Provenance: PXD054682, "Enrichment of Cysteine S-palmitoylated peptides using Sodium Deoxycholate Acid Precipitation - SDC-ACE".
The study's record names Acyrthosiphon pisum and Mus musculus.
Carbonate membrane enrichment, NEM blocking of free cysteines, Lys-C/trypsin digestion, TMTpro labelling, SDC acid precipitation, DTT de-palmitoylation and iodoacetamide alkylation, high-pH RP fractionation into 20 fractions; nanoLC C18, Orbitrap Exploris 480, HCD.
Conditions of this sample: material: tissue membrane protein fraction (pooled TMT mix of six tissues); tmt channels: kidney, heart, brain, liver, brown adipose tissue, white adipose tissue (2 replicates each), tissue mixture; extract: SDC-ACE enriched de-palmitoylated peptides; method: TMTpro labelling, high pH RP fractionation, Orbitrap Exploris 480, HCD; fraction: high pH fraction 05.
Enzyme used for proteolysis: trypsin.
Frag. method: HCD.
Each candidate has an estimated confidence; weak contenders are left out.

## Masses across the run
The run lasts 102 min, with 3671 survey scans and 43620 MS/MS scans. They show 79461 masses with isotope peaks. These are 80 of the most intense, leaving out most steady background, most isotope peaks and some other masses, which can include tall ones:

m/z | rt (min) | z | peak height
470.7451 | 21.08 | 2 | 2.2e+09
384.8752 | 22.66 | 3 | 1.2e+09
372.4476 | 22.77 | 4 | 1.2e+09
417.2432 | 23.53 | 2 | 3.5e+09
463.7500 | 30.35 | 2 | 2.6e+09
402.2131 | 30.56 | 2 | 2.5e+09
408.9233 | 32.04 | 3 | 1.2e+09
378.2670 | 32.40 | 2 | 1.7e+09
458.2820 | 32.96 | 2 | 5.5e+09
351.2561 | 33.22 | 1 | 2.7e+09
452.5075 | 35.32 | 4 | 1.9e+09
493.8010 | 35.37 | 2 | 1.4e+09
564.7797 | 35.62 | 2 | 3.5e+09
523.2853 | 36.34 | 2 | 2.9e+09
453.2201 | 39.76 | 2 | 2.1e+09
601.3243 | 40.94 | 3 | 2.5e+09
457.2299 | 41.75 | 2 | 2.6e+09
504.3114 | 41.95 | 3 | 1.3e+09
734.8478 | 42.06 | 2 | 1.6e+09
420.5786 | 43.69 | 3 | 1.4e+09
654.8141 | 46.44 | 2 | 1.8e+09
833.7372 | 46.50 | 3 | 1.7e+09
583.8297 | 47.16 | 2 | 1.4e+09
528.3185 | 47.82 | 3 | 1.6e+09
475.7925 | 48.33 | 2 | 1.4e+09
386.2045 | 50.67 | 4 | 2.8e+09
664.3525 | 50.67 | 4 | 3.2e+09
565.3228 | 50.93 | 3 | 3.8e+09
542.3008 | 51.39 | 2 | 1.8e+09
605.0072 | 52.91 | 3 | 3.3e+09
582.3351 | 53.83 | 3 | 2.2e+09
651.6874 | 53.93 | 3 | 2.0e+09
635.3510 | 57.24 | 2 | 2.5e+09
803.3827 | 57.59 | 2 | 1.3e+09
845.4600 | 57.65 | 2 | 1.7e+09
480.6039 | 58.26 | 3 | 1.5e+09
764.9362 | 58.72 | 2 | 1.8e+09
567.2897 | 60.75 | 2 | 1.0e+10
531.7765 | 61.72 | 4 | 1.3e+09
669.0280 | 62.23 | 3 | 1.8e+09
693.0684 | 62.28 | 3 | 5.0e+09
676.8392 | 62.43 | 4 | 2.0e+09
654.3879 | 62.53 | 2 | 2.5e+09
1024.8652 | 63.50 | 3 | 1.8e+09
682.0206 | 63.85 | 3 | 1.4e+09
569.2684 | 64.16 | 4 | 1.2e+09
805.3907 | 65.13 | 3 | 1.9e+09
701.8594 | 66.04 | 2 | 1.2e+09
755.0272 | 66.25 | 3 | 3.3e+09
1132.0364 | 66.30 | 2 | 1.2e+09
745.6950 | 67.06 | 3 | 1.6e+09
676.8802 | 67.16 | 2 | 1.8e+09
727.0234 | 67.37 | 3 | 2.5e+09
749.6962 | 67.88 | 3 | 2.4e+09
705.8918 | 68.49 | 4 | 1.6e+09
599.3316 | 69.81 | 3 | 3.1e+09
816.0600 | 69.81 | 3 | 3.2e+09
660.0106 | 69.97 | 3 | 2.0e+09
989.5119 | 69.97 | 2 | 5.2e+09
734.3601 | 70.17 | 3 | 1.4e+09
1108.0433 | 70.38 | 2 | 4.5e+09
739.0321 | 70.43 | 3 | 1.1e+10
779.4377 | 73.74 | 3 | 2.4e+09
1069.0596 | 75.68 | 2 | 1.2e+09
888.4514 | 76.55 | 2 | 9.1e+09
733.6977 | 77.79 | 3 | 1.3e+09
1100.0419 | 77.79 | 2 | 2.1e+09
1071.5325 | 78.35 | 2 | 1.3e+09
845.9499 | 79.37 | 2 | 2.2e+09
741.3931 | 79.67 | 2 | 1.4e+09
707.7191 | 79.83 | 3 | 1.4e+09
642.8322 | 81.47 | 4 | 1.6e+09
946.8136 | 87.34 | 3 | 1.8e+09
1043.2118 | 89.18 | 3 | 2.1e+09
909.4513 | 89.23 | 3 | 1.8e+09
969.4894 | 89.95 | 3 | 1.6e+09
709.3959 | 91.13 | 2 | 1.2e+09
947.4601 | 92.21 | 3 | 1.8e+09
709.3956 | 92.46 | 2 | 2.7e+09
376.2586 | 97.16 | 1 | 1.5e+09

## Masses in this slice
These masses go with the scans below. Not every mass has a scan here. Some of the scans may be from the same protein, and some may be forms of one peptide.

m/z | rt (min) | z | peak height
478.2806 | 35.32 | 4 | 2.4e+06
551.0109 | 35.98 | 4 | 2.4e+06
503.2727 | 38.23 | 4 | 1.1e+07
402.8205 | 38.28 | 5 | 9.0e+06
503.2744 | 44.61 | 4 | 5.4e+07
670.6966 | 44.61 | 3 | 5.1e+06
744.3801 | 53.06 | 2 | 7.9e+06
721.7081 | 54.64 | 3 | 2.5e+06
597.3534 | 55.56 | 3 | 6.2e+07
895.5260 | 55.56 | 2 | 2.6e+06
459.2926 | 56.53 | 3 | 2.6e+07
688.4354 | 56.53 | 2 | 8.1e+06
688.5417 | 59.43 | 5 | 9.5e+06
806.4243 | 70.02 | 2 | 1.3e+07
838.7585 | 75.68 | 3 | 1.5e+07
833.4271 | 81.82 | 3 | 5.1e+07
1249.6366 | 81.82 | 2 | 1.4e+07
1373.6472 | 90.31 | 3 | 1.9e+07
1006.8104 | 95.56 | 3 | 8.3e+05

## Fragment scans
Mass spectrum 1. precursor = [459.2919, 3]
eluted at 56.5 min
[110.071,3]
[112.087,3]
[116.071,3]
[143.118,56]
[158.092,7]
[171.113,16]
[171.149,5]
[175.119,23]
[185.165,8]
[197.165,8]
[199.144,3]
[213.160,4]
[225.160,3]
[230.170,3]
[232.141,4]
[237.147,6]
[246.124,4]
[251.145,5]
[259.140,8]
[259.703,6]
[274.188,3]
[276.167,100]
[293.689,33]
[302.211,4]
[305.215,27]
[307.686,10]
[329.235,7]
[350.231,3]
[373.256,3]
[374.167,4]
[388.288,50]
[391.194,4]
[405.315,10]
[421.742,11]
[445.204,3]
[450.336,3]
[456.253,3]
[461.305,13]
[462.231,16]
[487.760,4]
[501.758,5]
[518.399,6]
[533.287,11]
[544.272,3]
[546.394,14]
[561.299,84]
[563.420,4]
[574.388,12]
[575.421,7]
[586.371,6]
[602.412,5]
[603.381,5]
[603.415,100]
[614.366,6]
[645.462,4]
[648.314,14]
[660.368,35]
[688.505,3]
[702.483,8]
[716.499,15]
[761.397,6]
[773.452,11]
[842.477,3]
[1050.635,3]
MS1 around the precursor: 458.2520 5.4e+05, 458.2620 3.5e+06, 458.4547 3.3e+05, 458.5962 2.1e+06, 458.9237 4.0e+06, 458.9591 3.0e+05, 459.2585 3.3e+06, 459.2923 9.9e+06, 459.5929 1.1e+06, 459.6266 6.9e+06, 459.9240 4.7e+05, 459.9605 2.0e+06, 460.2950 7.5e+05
Marked peaks: 175.119 (y1 +R) | 276.167 (y2 +T) | 391.194 (y3 +D) | 462.231 (y4 +A) | 561.299 (y5 +V) | 660.368 (y6 +V) | 773.452 (y7 +L) | 603.381 (y8 2+ +K(tmtpro)) | 171.113 (b2 +GI) | 603.415 (b3 +K(tmtpro)) | 302.211 (b3 2+) | 716.499 (b4 +L) | 158.092 (y1-NH3) | 259.140 (y2-NH3) | 374.167 (y3-NH3) | 445.204 (y4-NH3) | 544.272 (y5-NH3) | 143.118 (a2) | 575.421 (a3) | 688.505 (a4) | 171.149 (internal VV-CO) | 185.165 (internal LV-CO) | 199.144 (internal VV) | 213.160 (internal LV) | 518.399 (internal IK(tmtpro)-CO) | 546.394 (internal IK(tmtpro)) | 645.462 (internal K(tmtpro)LV) | 112.087 (imm R-NH3) | 305.215 (tag ion)
Leading candidate: GIK(tmtpro)LVVADTR [confident]
Protein: Ubiquitin-like modifier-activating enzyme 1 (Uba1, Q02053) (or a close relative)

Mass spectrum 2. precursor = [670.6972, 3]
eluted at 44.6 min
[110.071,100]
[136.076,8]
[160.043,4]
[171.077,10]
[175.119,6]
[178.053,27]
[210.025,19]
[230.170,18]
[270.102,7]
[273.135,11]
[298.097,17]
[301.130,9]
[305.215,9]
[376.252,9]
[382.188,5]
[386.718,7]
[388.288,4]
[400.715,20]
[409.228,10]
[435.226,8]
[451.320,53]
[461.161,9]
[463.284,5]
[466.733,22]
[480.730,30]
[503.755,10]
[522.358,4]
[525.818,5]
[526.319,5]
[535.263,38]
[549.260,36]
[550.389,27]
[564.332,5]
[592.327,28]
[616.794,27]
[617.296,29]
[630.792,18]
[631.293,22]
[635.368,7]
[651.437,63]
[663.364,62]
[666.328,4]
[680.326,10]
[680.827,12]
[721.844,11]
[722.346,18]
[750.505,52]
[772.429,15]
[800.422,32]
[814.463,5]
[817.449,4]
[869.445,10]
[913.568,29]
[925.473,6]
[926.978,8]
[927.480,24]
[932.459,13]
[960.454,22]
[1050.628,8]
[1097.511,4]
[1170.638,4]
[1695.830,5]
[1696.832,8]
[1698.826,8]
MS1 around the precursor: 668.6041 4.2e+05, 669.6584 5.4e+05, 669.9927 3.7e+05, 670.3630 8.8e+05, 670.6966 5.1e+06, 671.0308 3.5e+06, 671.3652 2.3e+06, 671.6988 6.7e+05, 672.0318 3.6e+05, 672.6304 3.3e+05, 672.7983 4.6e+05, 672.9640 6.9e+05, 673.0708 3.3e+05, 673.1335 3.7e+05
Marked peaks: 451.320 (y1 +K(tmtpro)) | 550.389 (y2 +V) | 651.437 (y3 +T) | 750.505 (y4 +V) | 913.568 (y5 +Y) | 1050.628 (y6 +H) | 525.818 (y6 2+) | 376.252 (b1 +(tmtpro)-A) | 463.284 (b2 +S) | 592.327 (b3 +E) | 663.364 (b4 +A) | 800.422 (b5 +H) | 400.715 (b5 2+) | 960.454 (b6 +C(cam)) | 480.730 (b6 2+) | 1097.511 (b7 +H) | 549.260 (b7 2+) | 630.792 (b8 2+ +Y) | 680.326 (b9 2+ +V) | 721.844 (b10-H2O 2+) | 564.332 (a3) | 635.368 (a4) | 772.429 (a5) | 932.459 (a6) | 270.102 (internal HC(cam)-CO) | 273.135 (internal HY-CO) | 298.097 (internal HC(cam)) | 301.130 (internal HY) | 461.161 (internal C(cam)HY) | 110.071 (imm H) | 136.076 (imm Y) | 305.215 (tag ion) | 526.319 (y6 2+ M+1) | 631.293 (b8 2+ M+1) | 680.827 (b9 2+ M+1) | 722.346 (b10-H2O 2+ M+1)
Leading candidate: (tmtpro)-ASEAHC(cam)HYVTVK(tmtpro) [confident]
Protein: Peroxisomal acyl-coenzyme A oxidase 1 (Acox1, Q9R0H0)

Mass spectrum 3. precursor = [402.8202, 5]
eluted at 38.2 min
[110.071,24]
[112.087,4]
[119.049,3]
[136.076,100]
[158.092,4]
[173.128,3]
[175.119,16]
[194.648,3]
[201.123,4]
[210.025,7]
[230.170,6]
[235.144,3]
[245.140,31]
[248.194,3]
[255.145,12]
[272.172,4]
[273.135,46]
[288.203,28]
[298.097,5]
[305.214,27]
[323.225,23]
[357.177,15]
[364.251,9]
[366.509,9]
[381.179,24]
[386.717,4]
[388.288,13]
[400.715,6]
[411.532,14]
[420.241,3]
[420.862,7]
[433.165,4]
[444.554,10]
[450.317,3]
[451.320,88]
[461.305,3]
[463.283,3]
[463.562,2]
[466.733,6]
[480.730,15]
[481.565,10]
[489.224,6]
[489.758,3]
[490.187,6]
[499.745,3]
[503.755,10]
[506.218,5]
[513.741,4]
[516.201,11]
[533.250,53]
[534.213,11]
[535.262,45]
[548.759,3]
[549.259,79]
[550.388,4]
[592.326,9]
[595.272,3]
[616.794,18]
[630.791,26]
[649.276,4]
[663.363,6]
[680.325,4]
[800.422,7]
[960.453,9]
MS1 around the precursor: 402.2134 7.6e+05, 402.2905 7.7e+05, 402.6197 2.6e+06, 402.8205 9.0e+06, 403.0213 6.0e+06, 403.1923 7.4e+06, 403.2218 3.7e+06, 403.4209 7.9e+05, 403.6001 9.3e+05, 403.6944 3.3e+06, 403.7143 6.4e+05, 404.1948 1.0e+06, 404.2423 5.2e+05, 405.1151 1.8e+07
Same neutral mass as scan 2, at another charge, but 6 min earlier. Shared peaks include scan 2's b5 2+, b6, b6 2+, b7 2+, b8 2+, b9 2+, y1 and y2.
Marked peaks: 451.320 (y1 +K(tmtpro)) | 550.388 (y2 +V) | 463.283 (b2 +(tmtpro)-AS) | 592.326 (b3 +E) | 663.363 (b4 +A) | 800.422 (b5 +H) | 400.715 (b5 2+) | 960.453 (b6 +C(cam)) | 480.730 (b6 2+) | 549.259 (b7 2+ +H) | 366.509 (b7 3+) | 630.791 (b8 2+ +Y) | 420.862 (b8 3+) | 680.325 (b9 2+ +V) | 173.128 (internal VT-CO) | 201.123 (internal VT) | 298.097 (internal HC(cam)) | 110.071 (imm H) | 136.076 (imm Y) | 305.214 (tag ion)
Leading candidate: (tmtpro)-ASEAHC(cam)HYVTVK(tmtpro) [confident]
Protein: Peroxisomal acyl-coenzyme A oxidase 1 (Acox1, Q9R0H0)

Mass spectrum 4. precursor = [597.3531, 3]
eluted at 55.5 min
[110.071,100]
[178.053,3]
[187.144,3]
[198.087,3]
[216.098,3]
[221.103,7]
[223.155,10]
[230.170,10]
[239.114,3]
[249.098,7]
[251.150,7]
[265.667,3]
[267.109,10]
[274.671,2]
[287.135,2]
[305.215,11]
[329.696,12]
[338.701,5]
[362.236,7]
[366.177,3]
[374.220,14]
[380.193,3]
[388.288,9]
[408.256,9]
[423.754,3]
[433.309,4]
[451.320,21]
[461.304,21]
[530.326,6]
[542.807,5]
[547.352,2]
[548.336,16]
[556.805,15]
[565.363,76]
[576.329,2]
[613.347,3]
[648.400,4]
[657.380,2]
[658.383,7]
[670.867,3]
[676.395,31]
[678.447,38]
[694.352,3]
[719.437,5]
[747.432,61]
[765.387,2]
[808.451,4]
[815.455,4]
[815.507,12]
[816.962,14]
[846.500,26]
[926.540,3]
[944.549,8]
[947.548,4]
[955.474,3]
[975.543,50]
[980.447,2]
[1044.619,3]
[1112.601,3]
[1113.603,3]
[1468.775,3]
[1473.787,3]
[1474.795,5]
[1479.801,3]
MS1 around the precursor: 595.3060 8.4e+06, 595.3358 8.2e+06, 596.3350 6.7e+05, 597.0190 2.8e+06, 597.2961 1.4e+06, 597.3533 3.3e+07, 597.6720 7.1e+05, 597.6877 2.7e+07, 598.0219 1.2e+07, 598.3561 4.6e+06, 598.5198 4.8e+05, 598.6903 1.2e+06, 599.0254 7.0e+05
Marked peaks: 451.320 (y1 +K(tmtpro)) | 565.363 (y2 +N) | 678.447 (y3 +I) | 815.507 (y4 +H) | 408.256 (y4 2+) | 944.549 (y5 +E) | 362.236 (b1 +(tmtpro)-G) | 461.304 (b2 +V) | 548.336 (b3 +S) | 676.395 (b4 +Q) | 747.432 (b5 +A) | 846.500 (b6 +V) | 975.543 (b7 +E) | 1112.601 (b8 +H) | 556.805 (b8 2+) | 613.347 (b9 2+ +I) | 547.352 (y2-H2O) | 274.671 (y2-NH3 2+) | 926.540 (y5-H2O) | 530.326 (b3-H2O) | 658.383 (b4-H2O) | 433.309 (a2) | 648.400 (a4) | 719.437 (a5) | 947.548 (a7) | 198.087 (internal SQ-H2O) | 216.098 (internal SQ) | 223.155 (internal HI-CO) | 239.114 (internal EH-CO) | 249.098 (internal EH-H2O) | 251.150 (internal HI) | 267.109 (internal EH) | 287.135 (internal SQA) | 366.177 (internal VEH) | 380.193 (internal EHI) | 110.071 (imm H) | 305.215 (tag ion) | 1113.603 (b8 M+1)
Leading candidate: (tmtpro)-GVSQAVEHINK(tmtpro) [confident]
Protein: Alpha-enolase (Eno1, P17182)

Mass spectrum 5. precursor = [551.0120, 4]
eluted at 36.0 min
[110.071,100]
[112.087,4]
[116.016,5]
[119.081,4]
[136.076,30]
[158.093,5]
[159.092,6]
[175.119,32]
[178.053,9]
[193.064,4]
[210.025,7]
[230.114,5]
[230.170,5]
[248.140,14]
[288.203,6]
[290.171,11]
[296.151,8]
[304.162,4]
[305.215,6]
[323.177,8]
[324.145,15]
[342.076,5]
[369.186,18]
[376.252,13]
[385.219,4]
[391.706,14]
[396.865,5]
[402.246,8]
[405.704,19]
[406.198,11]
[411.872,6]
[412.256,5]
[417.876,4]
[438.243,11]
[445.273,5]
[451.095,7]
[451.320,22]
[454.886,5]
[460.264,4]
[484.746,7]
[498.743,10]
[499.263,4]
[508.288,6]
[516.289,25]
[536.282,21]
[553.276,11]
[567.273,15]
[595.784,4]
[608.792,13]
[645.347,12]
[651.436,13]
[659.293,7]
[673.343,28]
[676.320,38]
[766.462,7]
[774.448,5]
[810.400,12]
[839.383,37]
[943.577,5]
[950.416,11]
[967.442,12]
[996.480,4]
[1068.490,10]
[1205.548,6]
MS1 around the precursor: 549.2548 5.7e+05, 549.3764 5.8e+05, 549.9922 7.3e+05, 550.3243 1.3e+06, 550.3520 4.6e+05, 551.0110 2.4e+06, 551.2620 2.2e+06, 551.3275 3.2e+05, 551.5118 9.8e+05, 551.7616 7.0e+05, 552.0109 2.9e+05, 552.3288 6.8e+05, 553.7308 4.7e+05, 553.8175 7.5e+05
Marked peaks: 175.119 (y1 +R) | 288.203 (y2 +I) | 402.246 (y3 +N) | 516.289 (y4 +N) | 676.320 (y5 +C(cam)) | 839.383 (y6 +Y) | 967.442 (y7 +Q) | 1068.490 (y8 +T) | 1205.548 (y9 +H) | 376.252 (b1 +(tmtpro)-A) | 536.282 (b2 +C(cam)) | 673.343 (b3 +H) | 810.400 (b4 +H) | 405.704 (b4 2+) | 996.480 (b5 +W) | 498.743 (b5 2+) | 567.273 (b6 2+ +H) | 454.886 (b8 3+ +TQ) | 158.093 (y1-NH3) | 385.219 (y3-NH3) | 499.263 (y4-NH3) | 659.293 (y5-NH3) | 950.416 (y7-NH3) | 608.792 (b7-H2O 2+) | 508.288 (a2) | 645.347 (a3) | 230.114 (internal TQ) | 296.151 (internal HW-CO) | 324.145 (internal HW) | 110.071 (imm H) | 112.087 (imm R-NH3) | 136.076 (imm Y) | 159.092 (imm W) | 305.215 (tag ion)
Leading candidate: (tmtpro)-AC(cam)HHWHTQYC(cam)NNIR [confident]
Protein: Ubiquitin-like modifier-activating enzyme 1 (Uba1, Q02053)

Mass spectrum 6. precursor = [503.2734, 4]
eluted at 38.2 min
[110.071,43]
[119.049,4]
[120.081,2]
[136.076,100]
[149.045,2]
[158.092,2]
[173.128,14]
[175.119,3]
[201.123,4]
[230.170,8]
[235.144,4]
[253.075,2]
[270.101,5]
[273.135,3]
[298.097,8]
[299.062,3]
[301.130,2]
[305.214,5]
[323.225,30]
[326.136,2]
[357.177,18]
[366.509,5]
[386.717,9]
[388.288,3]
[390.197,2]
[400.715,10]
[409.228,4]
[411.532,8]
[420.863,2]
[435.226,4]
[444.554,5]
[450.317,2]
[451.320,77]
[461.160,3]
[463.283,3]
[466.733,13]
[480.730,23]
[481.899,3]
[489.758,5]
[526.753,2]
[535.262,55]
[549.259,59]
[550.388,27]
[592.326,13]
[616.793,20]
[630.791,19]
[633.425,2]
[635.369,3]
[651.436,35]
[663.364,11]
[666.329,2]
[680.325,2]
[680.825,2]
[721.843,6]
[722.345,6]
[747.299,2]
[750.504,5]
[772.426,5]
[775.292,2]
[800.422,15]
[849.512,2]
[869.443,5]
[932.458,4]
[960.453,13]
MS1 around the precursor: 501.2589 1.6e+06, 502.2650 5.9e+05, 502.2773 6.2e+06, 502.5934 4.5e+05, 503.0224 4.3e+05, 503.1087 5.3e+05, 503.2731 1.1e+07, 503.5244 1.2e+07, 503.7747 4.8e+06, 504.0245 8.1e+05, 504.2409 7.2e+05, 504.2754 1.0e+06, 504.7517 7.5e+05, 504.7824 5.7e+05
Same neutral mass as scan 3, in a different charge state and at about the same time. The peaks in common include that scan's b6 2+, b7 2+, b7 3+, b8 2+, b8 3+, b9 2+, y1 and y2.
Marked peaks: 451.320 (y1 +K(tmtpro)) | 550.388 (y2 +V) | 651.436 (y3 +T) | 750.504 (y4 +V) | 463.283 (b2 +(tmtpro)-AS) | 592.326 (b3 +E) | 663.364 (b4 +A) | 800.422 (b5 +H) | 400.715 (b5 2+) | 960.453 (b6 +C(cam)) | 480.730 (b6 2+) | 549.259 (b7 2+ +H) | 366.509 (b7 3+) | 630.791 (b8 2+ +Y) | 420.863 (b8 3+) | 680.325 (b9 2+ +V) | 633.425 (y3-H2O) | 721.843 (b10-H2O 2+) | 635.369 (a4) | 772.426 (a5) | 932.458 (a6) | 173.128 (internal VT-CO) | 201.123 (internal VT) | 270.101 (internal HC(cam)-CO) | 273.135 (internal HY-CO) | 298.097 (internal HC(cam)) | 301.130 (internal HY) | 461.160 (internal C(cam)HY) | 110.071 (imm H) | 136.076 (imm Y) | 305.214 (tag ion) | 680.825 (b9 2+ M+1) | 722.345 (b10-H2O 2+ M+1)
Leading candidate: (tmtpro)-ASEAHC(cam)HYVTVK(tmtpro) [confident]
Protein: Peroxisomal acyl-coenzyme A oxidase 1 (Acox1, Q9R0H0)

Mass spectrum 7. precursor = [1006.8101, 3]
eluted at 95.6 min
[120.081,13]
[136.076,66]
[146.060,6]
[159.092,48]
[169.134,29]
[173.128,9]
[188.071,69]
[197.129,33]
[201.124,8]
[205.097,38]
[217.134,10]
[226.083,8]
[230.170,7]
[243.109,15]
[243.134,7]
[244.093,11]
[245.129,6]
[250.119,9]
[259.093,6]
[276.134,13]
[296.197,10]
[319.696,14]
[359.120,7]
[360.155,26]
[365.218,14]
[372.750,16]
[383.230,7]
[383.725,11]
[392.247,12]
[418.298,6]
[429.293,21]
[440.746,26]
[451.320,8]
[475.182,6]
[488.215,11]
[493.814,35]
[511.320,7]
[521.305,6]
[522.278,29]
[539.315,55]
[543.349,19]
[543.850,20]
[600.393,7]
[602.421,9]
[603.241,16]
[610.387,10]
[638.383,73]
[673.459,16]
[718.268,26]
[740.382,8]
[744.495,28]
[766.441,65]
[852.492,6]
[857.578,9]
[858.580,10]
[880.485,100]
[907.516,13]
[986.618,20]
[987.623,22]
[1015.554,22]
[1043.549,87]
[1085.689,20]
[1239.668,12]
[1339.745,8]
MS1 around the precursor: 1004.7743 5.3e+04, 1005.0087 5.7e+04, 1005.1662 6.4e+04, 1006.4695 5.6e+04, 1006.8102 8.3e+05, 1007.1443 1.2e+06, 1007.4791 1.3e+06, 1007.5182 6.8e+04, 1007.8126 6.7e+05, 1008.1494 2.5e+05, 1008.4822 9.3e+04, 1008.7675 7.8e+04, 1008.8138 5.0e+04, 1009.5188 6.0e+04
Marked peaks: 205.097 (y1 +W) | 276.134 (y2 +A) | 392.247 (b1 +(tmtpro)-S) | 539.315 (b2 +F) | 638.383 (b3 +V) | 766.441 (b4 +Q) | 880.485 (b5 +N) | 1043.549 (b6 +Y) | 1239.668 (b8 +PV) | 521.305 (b2-H2O) | 511.320 (a2) | 610.387 (a3) | 852.492 (a5) | 1015.554 (a6) | 169.134 (internal PV-CO) | 173.128 (internal SI-CO) | 197.129 (internal PV) | 201.124 (internal SI) | 217.134 (internal PF-CO) | 243.109 (internal QN) | 243.134 (internal IE) | 244.093 (internal DQ) | 245.129 (internal PF) | 296.197 (internal PVV) | 359.120 (internal DQD) | 360.155 (internal DPF) | 383.230 (internal PVVS) | 475.182 (internal DPFD) | 488.215 (internal PFDQ) | 603.241 (internal PFDQD) | 718.268 (internal PFDQDD) | 120.081 (imm F) | 136.076 (imm Y) | 159.092 (imm W)
Leading candidate: (tmtpro)-SFVQNYPVVSIEDPFDQDDWGAW [probable]
Protein: Alpha-enolase (Eno1, P17182)

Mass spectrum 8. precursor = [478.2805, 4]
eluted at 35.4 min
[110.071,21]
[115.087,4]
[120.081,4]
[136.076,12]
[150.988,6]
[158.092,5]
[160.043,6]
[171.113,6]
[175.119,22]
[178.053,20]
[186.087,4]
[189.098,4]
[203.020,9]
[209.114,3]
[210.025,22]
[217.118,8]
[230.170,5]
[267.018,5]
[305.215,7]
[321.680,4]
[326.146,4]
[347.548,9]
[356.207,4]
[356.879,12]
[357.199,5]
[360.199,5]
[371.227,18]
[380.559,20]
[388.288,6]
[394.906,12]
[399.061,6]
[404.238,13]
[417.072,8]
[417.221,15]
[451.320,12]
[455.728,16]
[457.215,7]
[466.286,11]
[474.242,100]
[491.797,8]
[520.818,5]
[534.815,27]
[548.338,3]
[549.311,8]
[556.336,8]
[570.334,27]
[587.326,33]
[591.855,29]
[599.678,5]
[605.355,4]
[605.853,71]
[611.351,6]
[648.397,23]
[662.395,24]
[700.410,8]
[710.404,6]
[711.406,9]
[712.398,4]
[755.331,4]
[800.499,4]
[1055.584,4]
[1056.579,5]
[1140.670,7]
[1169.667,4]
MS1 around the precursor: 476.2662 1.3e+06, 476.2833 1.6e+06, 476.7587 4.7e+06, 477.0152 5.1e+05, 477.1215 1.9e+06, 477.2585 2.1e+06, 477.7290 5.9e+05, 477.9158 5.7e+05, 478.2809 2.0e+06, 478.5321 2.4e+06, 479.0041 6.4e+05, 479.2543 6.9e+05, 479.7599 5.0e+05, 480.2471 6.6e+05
Marked peaks: 175.119 (y1 +R) | 360.199 (y3 +GQ) | 417.221 (y4 +G) | 209.114 (y4 2+) | 474.242 (y5 +G) | 587.326 (y6 +L) | 700.410 (y7 +L) | 599.678 (y14 3+) | 466.286 (b5 2+) | 534.815 (b6 2+ +H) | 356.879 (b6 3+) | 570.334 (b7 2+ +A) | 380.559 (b7 3+) | 605.853 (b8 2+ +A) | 404.238 (b8 3+) | 662.395 (b9 2+ +L) | 158.092 (y1-NH3) | 457.215 (y5-NH3) | 171.113 (internal LG) | 186.087 (internal GQ) | 110.071 (imm H) | 305.215 (tag ion)
Leading candidate: IDNK(tmtpro)RHAALLGGGQR [confident]
Protein: Propionyl-CoA carboxylase beta chain, mitochondrial (Pccb, Q99MN9)

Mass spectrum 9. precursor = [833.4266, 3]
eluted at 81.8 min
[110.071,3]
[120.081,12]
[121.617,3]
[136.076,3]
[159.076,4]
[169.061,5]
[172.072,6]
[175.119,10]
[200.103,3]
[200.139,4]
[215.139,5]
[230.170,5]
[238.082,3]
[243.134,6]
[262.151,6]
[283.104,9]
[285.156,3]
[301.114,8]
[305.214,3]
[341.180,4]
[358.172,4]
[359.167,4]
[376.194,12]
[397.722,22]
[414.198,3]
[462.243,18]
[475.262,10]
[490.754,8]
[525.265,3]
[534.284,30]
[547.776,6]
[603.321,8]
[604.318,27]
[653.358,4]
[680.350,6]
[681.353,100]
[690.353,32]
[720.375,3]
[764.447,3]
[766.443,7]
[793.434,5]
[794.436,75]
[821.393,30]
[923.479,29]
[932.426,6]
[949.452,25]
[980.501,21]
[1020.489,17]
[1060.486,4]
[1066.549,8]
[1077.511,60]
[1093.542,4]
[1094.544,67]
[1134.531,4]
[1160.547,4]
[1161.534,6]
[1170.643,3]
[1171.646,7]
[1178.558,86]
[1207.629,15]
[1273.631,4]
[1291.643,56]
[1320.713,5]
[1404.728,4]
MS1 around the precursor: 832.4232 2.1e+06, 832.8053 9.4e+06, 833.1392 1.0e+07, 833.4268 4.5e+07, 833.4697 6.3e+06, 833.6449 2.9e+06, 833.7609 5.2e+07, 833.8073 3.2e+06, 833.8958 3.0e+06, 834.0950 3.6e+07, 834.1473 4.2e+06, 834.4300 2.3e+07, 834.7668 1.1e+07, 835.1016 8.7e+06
Marked peaks: 175.119 (y1 +R) | 262.151 (y2 +S) | 376.194 (y3 +N) | 475.262 (y4 +V) | 603.321 (y5 +Q) | 690.353 (y6 +S) | 821.393 (y7 +M) | 949.452 (y8 +Q) | 1020.489 (y9 +A) | 1077.511 (y10 +G) | 1178.558 (y11 +T) | 1291.643 (y12 +I) | 1404.728 (y13 +I) | 534.284 (b3 +(tmtpro)-GGD) | 681.353 (b4 +F) | 794.436 (b5 +L) | 923.479 (b6 +E) | 980.501 (b7 +G) | 1094.544 (b8 +N) | 1207.629 (b9 +I) | 1320.713 (b10 +I) | 359.167 (y3-NH3) | 932.426 (y8-NH3) | 1060.486 (y10-NH3) | 1160.547 (y11-H2O) | 1161.534 (y11-NH3) | 1273.631 (y12-H2O) | 653.358 (a4) | 766.443 (a5) | 1066.549 (a8) | 159.076 (internal TG) | 172.072 (internal GN) | 200.103 (internal AQ) | 215.139 (internal IT) | 243.134 (internal LE) | 283.104 (internal EGN-H2O) | 285.156 (internal GNI) | 301.114 (internal EGN) | 358.172 (internal TGAQ) | 414.198 (internal LEGN) | 120.081 (imm F) | 305.214 (tag ion)
Leading candidate: (tmtpro)-GGDFLEGNIITGAQMSQVNSR [confident]
Protein: Peroxisomal acyl-coenzyme A oxidase 1 (Acox1, Q9R0H0)

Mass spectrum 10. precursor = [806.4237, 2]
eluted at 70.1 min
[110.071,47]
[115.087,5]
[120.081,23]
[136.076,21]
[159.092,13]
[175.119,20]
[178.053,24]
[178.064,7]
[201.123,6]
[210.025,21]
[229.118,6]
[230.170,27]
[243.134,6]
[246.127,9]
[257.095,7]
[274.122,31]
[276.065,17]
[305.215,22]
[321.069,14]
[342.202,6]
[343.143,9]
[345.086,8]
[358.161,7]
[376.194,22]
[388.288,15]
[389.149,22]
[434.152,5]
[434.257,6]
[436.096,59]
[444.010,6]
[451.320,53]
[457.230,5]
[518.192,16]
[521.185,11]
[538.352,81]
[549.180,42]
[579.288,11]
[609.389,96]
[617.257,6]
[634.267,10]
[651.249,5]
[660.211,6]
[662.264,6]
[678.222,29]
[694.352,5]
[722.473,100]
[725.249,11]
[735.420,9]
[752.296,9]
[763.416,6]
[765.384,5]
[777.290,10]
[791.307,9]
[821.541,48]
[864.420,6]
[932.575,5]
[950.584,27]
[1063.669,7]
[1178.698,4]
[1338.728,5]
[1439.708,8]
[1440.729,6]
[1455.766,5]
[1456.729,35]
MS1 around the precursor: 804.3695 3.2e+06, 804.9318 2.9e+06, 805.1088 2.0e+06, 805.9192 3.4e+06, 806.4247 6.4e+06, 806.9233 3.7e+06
Marked peaks: 451.320 (y1 +K(tmtpro)) | 538.352 (y2 +S) | 609.389 (y3 +A) | 722.473 (y4 +L) | 821.541 (y5 +V) | 950.584 (y6 +E) | 1063.669 (y7 +L) | 1178.698 (y8 +D) | 1338.728 (y9 +C(cam)) | 274.122 (b2 +IC(cam)) | 434.152 (b3 +C(cam)) | 549.180 (b4 +D) | 662.264 (b5 +L) | 791.307 (b6 +E) | 932.575 (y6-H2O) | 246.127 (a2) | 521.185 (a4) | 634.267 (a5) | 201.123 (internal DL-CO) | 229.118 (internal DL) | 243.134 (internal LE) | 276.065 (internal C(cam)D) | 321.069 (internal C(cam)C(cam)) | 342.202 (internal LEV) | 358.161 (internal DLE) | 389.149 (internal C(cam)DL) | 436.096 (internal C(cam)C(cam)D) | 457.230 (internal DLEV) | 518.192 (internal C(cam)DLE) | 305.215 (tag ion)
Leading candidate: IC(cam)C(cam)DLEVLASK(tmtpro) [confident]
Protein: Propionyl-CoA carboxylase beta chain, mitochondrial (Pccb, Q99MN9)

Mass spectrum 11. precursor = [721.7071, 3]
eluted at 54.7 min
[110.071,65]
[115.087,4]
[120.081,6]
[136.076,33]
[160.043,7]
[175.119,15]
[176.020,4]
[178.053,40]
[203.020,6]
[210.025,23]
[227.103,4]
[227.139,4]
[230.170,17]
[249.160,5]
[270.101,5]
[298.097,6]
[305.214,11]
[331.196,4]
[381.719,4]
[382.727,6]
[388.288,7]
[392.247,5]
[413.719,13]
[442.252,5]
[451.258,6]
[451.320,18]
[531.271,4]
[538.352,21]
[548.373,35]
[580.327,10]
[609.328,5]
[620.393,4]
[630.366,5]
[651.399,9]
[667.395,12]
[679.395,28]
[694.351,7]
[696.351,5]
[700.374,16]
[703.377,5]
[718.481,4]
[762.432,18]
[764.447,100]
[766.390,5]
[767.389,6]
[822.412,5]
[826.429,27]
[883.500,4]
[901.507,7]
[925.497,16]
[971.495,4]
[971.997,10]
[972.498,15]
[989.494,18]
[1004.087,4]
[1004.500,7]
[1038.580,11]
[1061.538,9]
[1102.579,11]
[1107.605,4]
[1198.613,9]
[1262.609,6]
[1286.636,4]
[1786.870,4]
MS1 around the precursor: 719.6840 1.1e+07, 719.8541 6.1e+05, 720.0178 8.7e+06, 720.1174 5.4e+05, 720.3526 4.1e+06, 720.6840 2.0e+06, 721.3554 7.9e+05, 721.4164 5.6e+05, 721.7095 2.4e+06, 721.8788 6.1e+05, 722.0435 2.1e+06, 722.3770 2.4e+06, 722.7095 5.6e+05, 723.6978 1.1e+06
Marked peaks: 451.320 (y1 +K(tmtpro)) | 538.352 (y2 +S) | 667.395 (y3 +E) | 764.447 (y4 +P) | 382.727 (y4 2+) | 901.507 (y5 +H) | 451.258 (y5 2+) | 1061.538 (y6 +C(cam)) | 531.271 (y6 2+) | 392.247 (b1 +(tmtpro)-S) | 580.327 (b3 +ST) | 679.395 (b4 +V) | 826.429 (b5 +M(ox)) | 989.494 (b6 +Y) | 1102.579 (b7 +I) | 1262.609 (b8 +C(cam)) | 883.500 (y5-H2O) | 442.252 (y5-H2O 2+) | 762.432 (b5-CH4SO) | 925.497 (b6-CH4SO) | 1038.580 (b7-CH4SO) | 1198.613 (b8-CH4SO) | 651.399 (a4) | 700.374 (precursor-CH4SO 3+) | 227.103 (internal PE) | 270.101 (internal C(cam)H-CO) | 298.097 (internal C(cam)H) | 110.071 (imm H) | 136.076 (imm Y) | 305.214 (tag ion)
Leading candidate: (tmtpro)-SSTVM(ox)YIC(cam)HPESK(tmtpro) [confident]
Protein: Endoplasmic reticulum lectin 1 (Erlec1, Q8VEH8)

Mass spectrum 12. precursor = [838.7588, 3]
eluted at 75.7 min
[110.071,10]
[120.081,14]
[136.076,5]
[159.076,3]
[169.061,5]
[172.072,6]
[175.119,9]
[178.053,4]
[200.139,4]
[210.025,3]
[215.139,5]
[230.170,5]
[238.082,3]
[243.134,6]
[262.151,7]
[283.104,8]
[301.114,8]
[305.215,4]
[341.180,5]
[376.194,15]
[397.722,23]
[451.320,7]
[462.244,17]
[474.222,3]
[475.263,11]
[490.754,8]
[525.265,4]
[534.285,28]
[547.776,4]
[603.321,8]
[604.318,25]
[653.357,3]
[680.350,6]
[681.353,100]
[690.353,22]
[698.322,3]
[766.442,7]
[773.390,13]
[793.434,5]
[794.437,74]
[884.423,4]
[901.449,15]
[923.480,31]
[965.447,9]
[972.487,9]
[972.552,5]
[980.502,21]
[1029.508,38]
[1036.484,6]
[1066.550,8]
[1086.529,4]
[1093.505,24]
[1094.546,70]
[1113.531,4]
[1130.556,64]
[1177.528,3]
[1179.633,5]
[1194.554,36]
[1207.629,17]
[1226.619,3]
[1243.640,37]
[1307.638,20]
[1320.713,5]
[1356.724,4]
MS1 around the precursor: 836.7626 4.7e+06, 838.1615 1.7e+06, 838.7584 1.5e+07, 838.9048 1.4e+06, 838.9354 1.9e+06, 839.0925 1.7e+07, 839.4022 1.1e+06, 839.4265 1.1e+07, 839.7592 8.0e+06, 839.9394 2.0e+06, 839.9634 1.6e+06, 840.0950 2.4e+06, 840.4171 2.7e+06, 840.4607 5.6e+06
Against scan 9, this peptide measures about 16.00 Da heavier. Recurring here: scan 9's b9, b10, y1, y2, y3, y4, y5 and y6. Moved by the same mass: that scan's y8 to 965.447, y9 to 1036.484, y10 to 1093.505, y11 to 1194.554, y12 to 1307.638.
Marked peaks: 175.119 (y1 +R) | 262.151 (y2 +S) | 376.194 (y3 +N) | 475.263 (y4 +V) | 603.321 (y5 +Q) | 690.353 (y6 +S) | 965.447 (y8 +QM(ox)) | 1036.484 (y9 +A) | 1093.505 (y10 +G) | 1194.554 (y11 +T) | 1307.638 (y12 +I) | 534.285 (b3 +(tmtpro)-GGD) | 681.353 (b4 +F) | 794.437 (b5 +L) | 923.480 (b6 +E) | 980.502 (b7 +G) | 1094.546 (b8 +N) | 1207.629 (b9 +I) | 1320.713 (b10 +I) | 773.390 (y7-CH4SO) | 901.449 (y8-CH4SO) | 474.222 (y8-H2O 2+) | 972.487 (y9-CH4SO) | 1029.508 (y10-CH4SO) | 1130.556 (y11-CH4SO) | 1177.528 (y11-NH3) | 1243.640 (y12-CH4SO) | 1356.724 (y13-CH4SO) | 653.357 (a4) | 766.442 (a5) | 1066.550 (a8) | 1179.633 (a9) | 159.076 (internal TG) | 172.072 (internal GN) | 215.139 (internal IT) | 243.134 (internal LE) | 283.104 (internal EGN-H2O) | 301.114 (internal EGN) | 120.081 (imm F) | 305.215 (tag ion)
Leading candidate: (tmtpro)-GGDFLEGNIITGAQM(ox)SQVNSR [confident]
Protein: Peroxisomal acyl-coenzyme A oxidase 1 (Acox1, Q9R0H0)

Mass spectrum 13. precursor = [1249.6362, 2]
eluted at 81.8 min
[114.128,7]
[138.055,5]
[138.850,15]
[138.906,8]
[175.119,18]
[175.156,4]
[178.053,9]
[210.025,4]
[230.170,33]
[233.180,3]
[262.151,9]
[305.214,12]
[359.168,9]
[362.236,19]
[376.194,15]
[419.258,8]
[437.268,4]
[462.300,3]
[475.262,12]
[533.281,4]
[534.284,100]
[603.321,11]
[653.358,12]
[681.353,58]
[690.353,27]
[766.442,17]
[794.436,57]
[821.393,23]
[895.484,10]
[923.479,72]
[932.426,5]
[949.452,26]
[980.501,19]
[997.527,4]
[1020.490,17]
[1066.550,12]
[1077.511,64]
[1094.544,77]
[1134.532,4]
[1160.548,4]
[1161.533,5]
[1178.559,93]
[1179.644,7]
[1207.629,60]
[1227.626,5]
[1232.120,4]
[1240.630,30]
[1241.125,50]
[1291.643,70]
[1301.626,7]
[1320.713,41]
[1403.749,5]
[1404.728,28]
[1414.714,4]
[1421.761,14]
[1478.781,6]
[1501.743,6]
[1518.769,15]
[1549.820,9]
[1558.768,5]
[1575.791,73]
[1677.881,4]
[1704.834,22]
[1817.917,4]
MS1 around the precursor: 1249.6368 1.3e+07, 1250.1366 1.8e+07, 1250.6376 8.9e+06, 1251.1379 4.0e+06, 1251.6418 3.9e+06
The same neutral mass as scan 9, in a different charge state and at about the same time. The peaks in common include that scan's y6, y7, y8, y9, y10, y11, y12 and y13.
Marked peaks: 175.119 (y1 +R) | 262.151 (y2 +S) | 376.194 (y3 +N) | 475.262 (y4 +V) | 603.321 (y5 +Q) | 690.353 (y6 +S) | 821.393 (y7 +M) | 949.452 (y8 +Q) | 1020.490 (y9 +A) | 1077.511 (y10 +G) | 1178.559 (y11 +T) | 1291.643 (y12 +I) | 1404.728 (y13 +I) | 1518.769 (y14 +N) | 1575.791 (y15 +G) | 1704.834 (y16 +E) | 1817.917 (y17 +L) | 362.236 (b1 +(tmtpro)-G) | 419.258 (b2 +G) | 534.284 (b3 +D) | 681.353 (b4 +F) | 794.436 (b5 +L) | 923.479 (b6 +E) | 980.501 (b7 +G) | 1094.544 (b8 +N) | 1207.629 (b9 +I) | 1320.713 (b10 +I) | 1421.761 (b11 +T) | 1478.781 (b12 +G) | 1549.820 (b13 +A) | 1677.881 (b14 +Q) | 359.168 (y3-NH3) | 932.426 (y8-NH3) | 1160.548 (y11-H2O) | 1161.533 (y11-NH3) | 1501.743 (y14-NH3) | 1558.768 (y15-NH3) | 1403.749 (b11-H2O) | 653.358 (a4) | 766.442 (a5) | 895.484 (a6) | 1066.550 (a8) | 1240.630 (precursor-H2O 2+) | 1241.125 (precursor-NH3 2+) | 305.214 (tag ion)
Leading candidate: (tmtpro)-GGDFLEGNIITGAQMSQVNSR [confident]
Protein: Peroxisomal acyl-coenzyme A oxidase 1 (Acox1, Q9R0H0)

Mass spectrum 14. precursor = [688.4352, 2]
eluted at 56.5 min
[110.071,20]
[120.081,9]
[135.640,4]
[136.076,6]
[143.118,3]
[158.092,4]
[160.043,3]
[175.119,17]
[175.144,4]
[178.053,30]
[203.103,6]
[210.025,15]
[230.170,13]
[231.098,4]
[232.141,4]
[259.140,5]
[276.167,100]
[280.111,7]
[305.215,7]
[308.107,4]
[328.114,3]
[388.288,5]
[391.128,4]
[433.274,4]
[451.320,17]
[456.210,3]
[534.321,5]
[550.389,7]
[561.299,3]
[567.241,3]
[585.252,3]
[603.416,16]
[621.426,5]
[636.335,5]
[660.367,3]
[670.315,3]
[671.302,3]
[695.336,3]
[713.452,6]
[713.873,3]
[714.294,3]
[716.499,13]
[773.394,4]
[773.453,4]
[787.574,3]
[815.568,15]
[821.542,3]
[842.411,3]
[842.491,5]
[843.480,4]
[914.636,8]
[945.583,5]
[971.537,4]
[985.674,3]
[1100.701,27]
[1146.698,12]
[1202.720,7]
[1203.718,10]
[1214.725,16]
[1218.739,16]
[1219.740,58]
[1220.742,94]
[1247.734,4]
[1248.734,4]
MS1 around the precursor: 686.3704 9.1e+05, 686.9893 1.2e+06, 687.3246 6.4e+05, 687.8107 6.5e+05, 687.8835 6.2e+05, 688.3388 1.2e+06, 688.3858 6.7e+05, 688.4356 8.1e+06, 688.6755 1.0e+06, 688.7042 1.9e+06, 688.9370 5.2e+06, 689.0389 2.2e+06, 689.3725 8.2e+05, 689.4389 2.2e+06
Same neutral mass as scan 1, in a different charge state and at about the same time. Shared peaks include scan 1's b3, b4, y1, y2, y5, y6 and y7.
Marked peaks: 175.119 (y1 +R) | 276.167 (y2 +T) | 561.299 (y5 +VAD) | 660.367 (y6 +V) | 773.453 (y7 +L) | 603.416 (b3 +GIK(tmtpro)) | 716.499 (b4 +L) | 815.568 (b5 +V) | 914.636 (b6 +V) | 985.674 (b7 +A) | 1100.701 (b8 +D) | 158.092 (y1-NH3) | 259.140 (y2-NH3) | 143.118 (a2) | 787.574 (a5) | 305.215 (tag ion)
Leading candidate: GIK(tmtpro)LVVADTR [confident]
Protein: Ubiquitin-like modifier-activating enzyme 1 (Uba1, Q02053) (or a close relative)

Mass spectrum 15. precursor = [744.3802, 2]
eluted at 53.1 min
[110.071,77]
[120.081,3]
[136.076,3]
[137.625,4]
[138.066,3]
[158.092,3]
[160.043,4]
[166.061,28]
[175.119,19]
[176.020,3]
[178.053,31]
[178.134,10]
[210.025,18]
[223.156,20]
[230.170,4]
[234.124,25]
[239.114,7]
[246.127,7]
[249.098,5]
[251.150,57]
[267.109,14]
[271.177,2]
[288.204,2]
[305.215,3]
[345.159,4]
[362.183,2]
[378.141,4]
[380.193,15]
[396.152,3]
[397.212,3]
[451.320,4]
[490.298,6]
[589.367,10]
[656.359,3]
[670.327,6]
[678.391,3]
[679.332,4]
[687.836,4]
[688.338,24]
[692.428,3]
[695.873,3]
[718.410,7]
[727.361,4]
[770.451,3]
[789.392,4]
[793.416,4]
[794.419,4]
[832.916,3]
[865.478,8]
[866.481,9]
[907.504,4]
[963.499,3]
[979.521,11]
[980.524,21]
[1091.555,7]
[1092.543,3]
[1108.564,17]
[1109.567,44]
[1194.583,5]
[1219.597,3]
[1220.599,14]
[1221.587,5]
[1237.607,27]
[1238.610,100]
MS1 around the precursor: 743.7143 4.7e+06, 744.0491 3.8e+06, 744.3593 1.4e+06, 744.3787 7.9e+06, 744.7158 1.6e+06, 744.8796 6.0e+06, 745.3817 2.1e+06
Marked peaks: 175.119 (y1 +R) | 288.204 (y2 +L) | 490.298 (y4 +TT) | 589.367 (y5 +V) | 718.410 (y6 +E) | 865.478 (y7 +F) | 979.521 (y8 +N) | 1108.564 (y9 +E) | 1237.607 (y10 +E) | 687.836 (y11 2+ +H) | 251.150 (b2 +LH) | 380.193 (b3 +E) | 158.092 (y1-NH3) | 271.177 (y2-NH3) | 1219.597 (y10-H2O) | 362.183 (b3-H2O) | 223.156 (a2) | 239.114 (internal HE-CO) | 249.098 (internal HE-H2O) | 267.109 (internal HE) | 378.141 (internal HEE-H2O) | 396.152 (internal HEE) | 110.071 (imm H) | 120.081 (imm F)
Leading candidate: LHEENFEVTTLR [confident]
Protein: CCA tRNA nucleotidyltransferase 1, mitochondrial (Trnt1, Q8K1J6)

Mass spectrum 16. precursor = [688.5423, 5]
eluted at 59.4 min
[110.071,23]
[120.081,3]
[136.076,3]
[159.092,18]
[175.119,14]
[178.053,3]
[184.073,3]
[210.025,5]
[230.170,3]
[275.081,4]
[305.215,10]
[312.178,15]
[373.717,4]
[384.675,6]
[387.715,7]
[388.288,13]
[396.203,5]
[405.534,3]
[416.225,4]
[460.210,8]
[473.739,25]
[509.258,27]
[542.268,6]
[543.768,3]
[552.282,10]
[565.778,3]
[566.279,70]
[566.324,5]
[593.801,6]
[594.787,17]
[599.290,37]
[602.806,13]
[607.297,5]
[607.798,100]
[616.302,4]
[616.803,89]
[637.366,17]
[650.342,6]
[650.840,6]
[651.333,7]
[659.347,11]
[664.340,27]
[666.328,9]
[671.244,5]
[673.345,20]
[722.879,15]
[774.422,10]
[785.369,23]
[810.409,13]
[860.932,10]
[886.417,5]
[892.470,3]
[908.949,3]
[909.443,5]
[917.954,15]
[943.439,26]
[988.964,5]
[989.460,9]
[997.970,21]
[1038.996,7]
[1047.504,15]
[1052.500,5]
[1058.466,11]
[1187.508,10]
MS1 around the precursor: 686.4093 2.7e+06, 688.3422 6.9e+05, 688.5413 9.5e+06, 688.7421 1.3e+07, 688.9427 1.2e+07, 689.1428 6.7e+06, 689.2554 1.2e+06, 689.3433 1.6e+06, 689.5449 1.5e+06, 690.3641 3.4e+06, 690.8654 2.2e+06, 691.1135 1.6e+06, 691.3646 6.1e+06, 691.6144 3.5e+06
Marked peaks: 175.119 (y1 +R) | 312.178 (y2 +H) | 542.268 (y4 +TE) | 599.290 (y5 +G) | 785.369 (y6 +W) | 886.417 (y7 +T) | 943.439 (y8 +G) | 1058.466 (y9 +D) | 1187.508 (y10 +E) | 810.409 (y11 2+ +K(tmtpro)) | 860.932 (y12 2+ +T) | 917.954 (y13 2+ +N) | 997.970 (y14 2+ +C(cam)) | 1047.504 (y15 2+ +V) | 566.324 (b2 +(tmtpro)-FN) | 637.366 (b3 +A) | 774.422 (b4 +H) | 387.715 (b4 2+) | 416.225 (b5 2+ +G) | 473.739 (b6 2+ +D) | 509.258 (b7 2+ +A) | 566.279 (b8 2+ +N) | 616.803 (b9 2+ +T) | 673.345 (b10 2+ +I) | 722.879 (b11 2+ +V) | 384.675 (y6-NH3 2+) | 908.949 (y13-H2O 2+) | 909.443 (y13-NH3 2+) | 988.964 (y14-H2O 2+) | 989.460 (y14-NH3 2+) | 1038.996 (y15-NH3 2+) | 607.798 (b9-H2O 2+) | 664.340 (b10-H2O 2+) | 275.081 (internal C(cam)N) | 110.071 (imm H) | 120.081 (imm F) | 159.092 (imm W) | 305.215 (tag ion)
Leading candidate: (tmtpro)-FNAHGDANTIVC(cam)NTK(tmtpro)EDGTWGTEHR [confident]
Protein: Galectin-1 (Lgals1, P16045)

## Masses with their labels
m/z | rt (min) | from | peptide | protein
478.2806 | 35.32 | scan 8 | IDNK(tmtpro)RHAALLGGGQR | Pccb
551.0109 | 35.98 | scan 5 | (tmtpro)-AC(cam)HHWHTQYC(cam)NNIR | Uba1
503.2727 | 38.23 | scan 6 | (tmtpro)-ASEAHC(cam)HYVTVK(tmtpro) | Acox1
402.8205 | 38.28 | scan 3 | (tmtpro)-ASEAHC(cam)HYVTVK(tmtpro) | Acox1
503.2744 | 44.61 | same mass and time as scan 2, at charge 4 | (tmtpro)-ASEAHC(cam)HYVTVK(tmtpro) | Acox1
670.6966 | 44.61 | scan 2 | (tmtpro)-ASEAHC(cam)HYVTVK(tmtpro) | Acox1
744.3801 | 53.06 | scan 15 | LHEENFEVTTLR | Trnt1
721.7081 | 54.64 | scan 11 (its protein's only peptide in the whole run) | (tmtpro)-SSTVM(ox)YIC(cam)HPESK(tmtpro) | Erlec1 (rests on one peptide)
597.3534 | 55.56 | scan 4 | (tmtpro)-GVSQAVEHINK(tmtpro) | Eno1
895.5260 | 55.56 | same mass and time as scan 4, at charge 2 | (tmtpro)-GVSQAVEHINK(tmtpro) | Eno1
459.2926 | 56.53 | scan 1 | GIK(tmtpro)LVVADTR | Uba1 (or a close relative)
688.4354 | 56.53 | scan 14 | GIK(tmtpro)LVVADTR | Uba1 (or a close relative)
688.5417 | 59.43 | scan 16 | (tmtpro)-FNAHGDANTIVC(cam)NTK(tmtpro)EDGTWGTEHR | Lgals1
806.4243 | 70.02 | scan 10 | IC(cam)C(cam)DLEVLASK(tmtpro) | Pccb
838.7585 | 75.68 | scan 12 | (tmtpro)-GGDFLEGNIITGAQM(ox)SQVNSR | Acox1
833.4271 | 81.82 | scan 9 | (tmtpro)-GGDFLEGNIITGAQMSQVNSR | Acox1
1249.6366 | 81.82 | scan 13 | (tmtpro)-GGDFLEGNIITGAQMSQVNSR | Acox1
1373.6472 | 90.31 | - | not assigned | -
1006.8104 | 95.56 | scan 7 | (tmtpro)-SFVQNYPVVSIEDPFDQDDWGAW | Eno1

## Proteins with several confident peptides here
- Scans 1, 5 and 14: 2 peptides of Ubiquitin-like modifier-activating enzyme 1 (Uba1, Q02053). These scans cover residues 183-192 and 710-723 of its 1058 residues. 1 of the peptides could also come from a close relative.
- Scans 2, 3, 6, 9, 12 and 13: 2 peptides of Peroxisomal acyl-coenzyme A oxidase 1 (Acox1, Q9R0H0). These scans cover residues 526-537 and 571-591 of its 661 residues.
- Scans 4 and 7: 2 peptides of Alpha-enolase (Eno1, P17182). These scans cover residues 61-71 and 282-304 of its 434 residues.
- Scans 8 and 10: 2 peptides of Propionyl-CoA carboxylase beta chain, mitochondrial (Pccb, Q99MN9). These scans cover residues 41-55 and 517-527 of its 541 residues.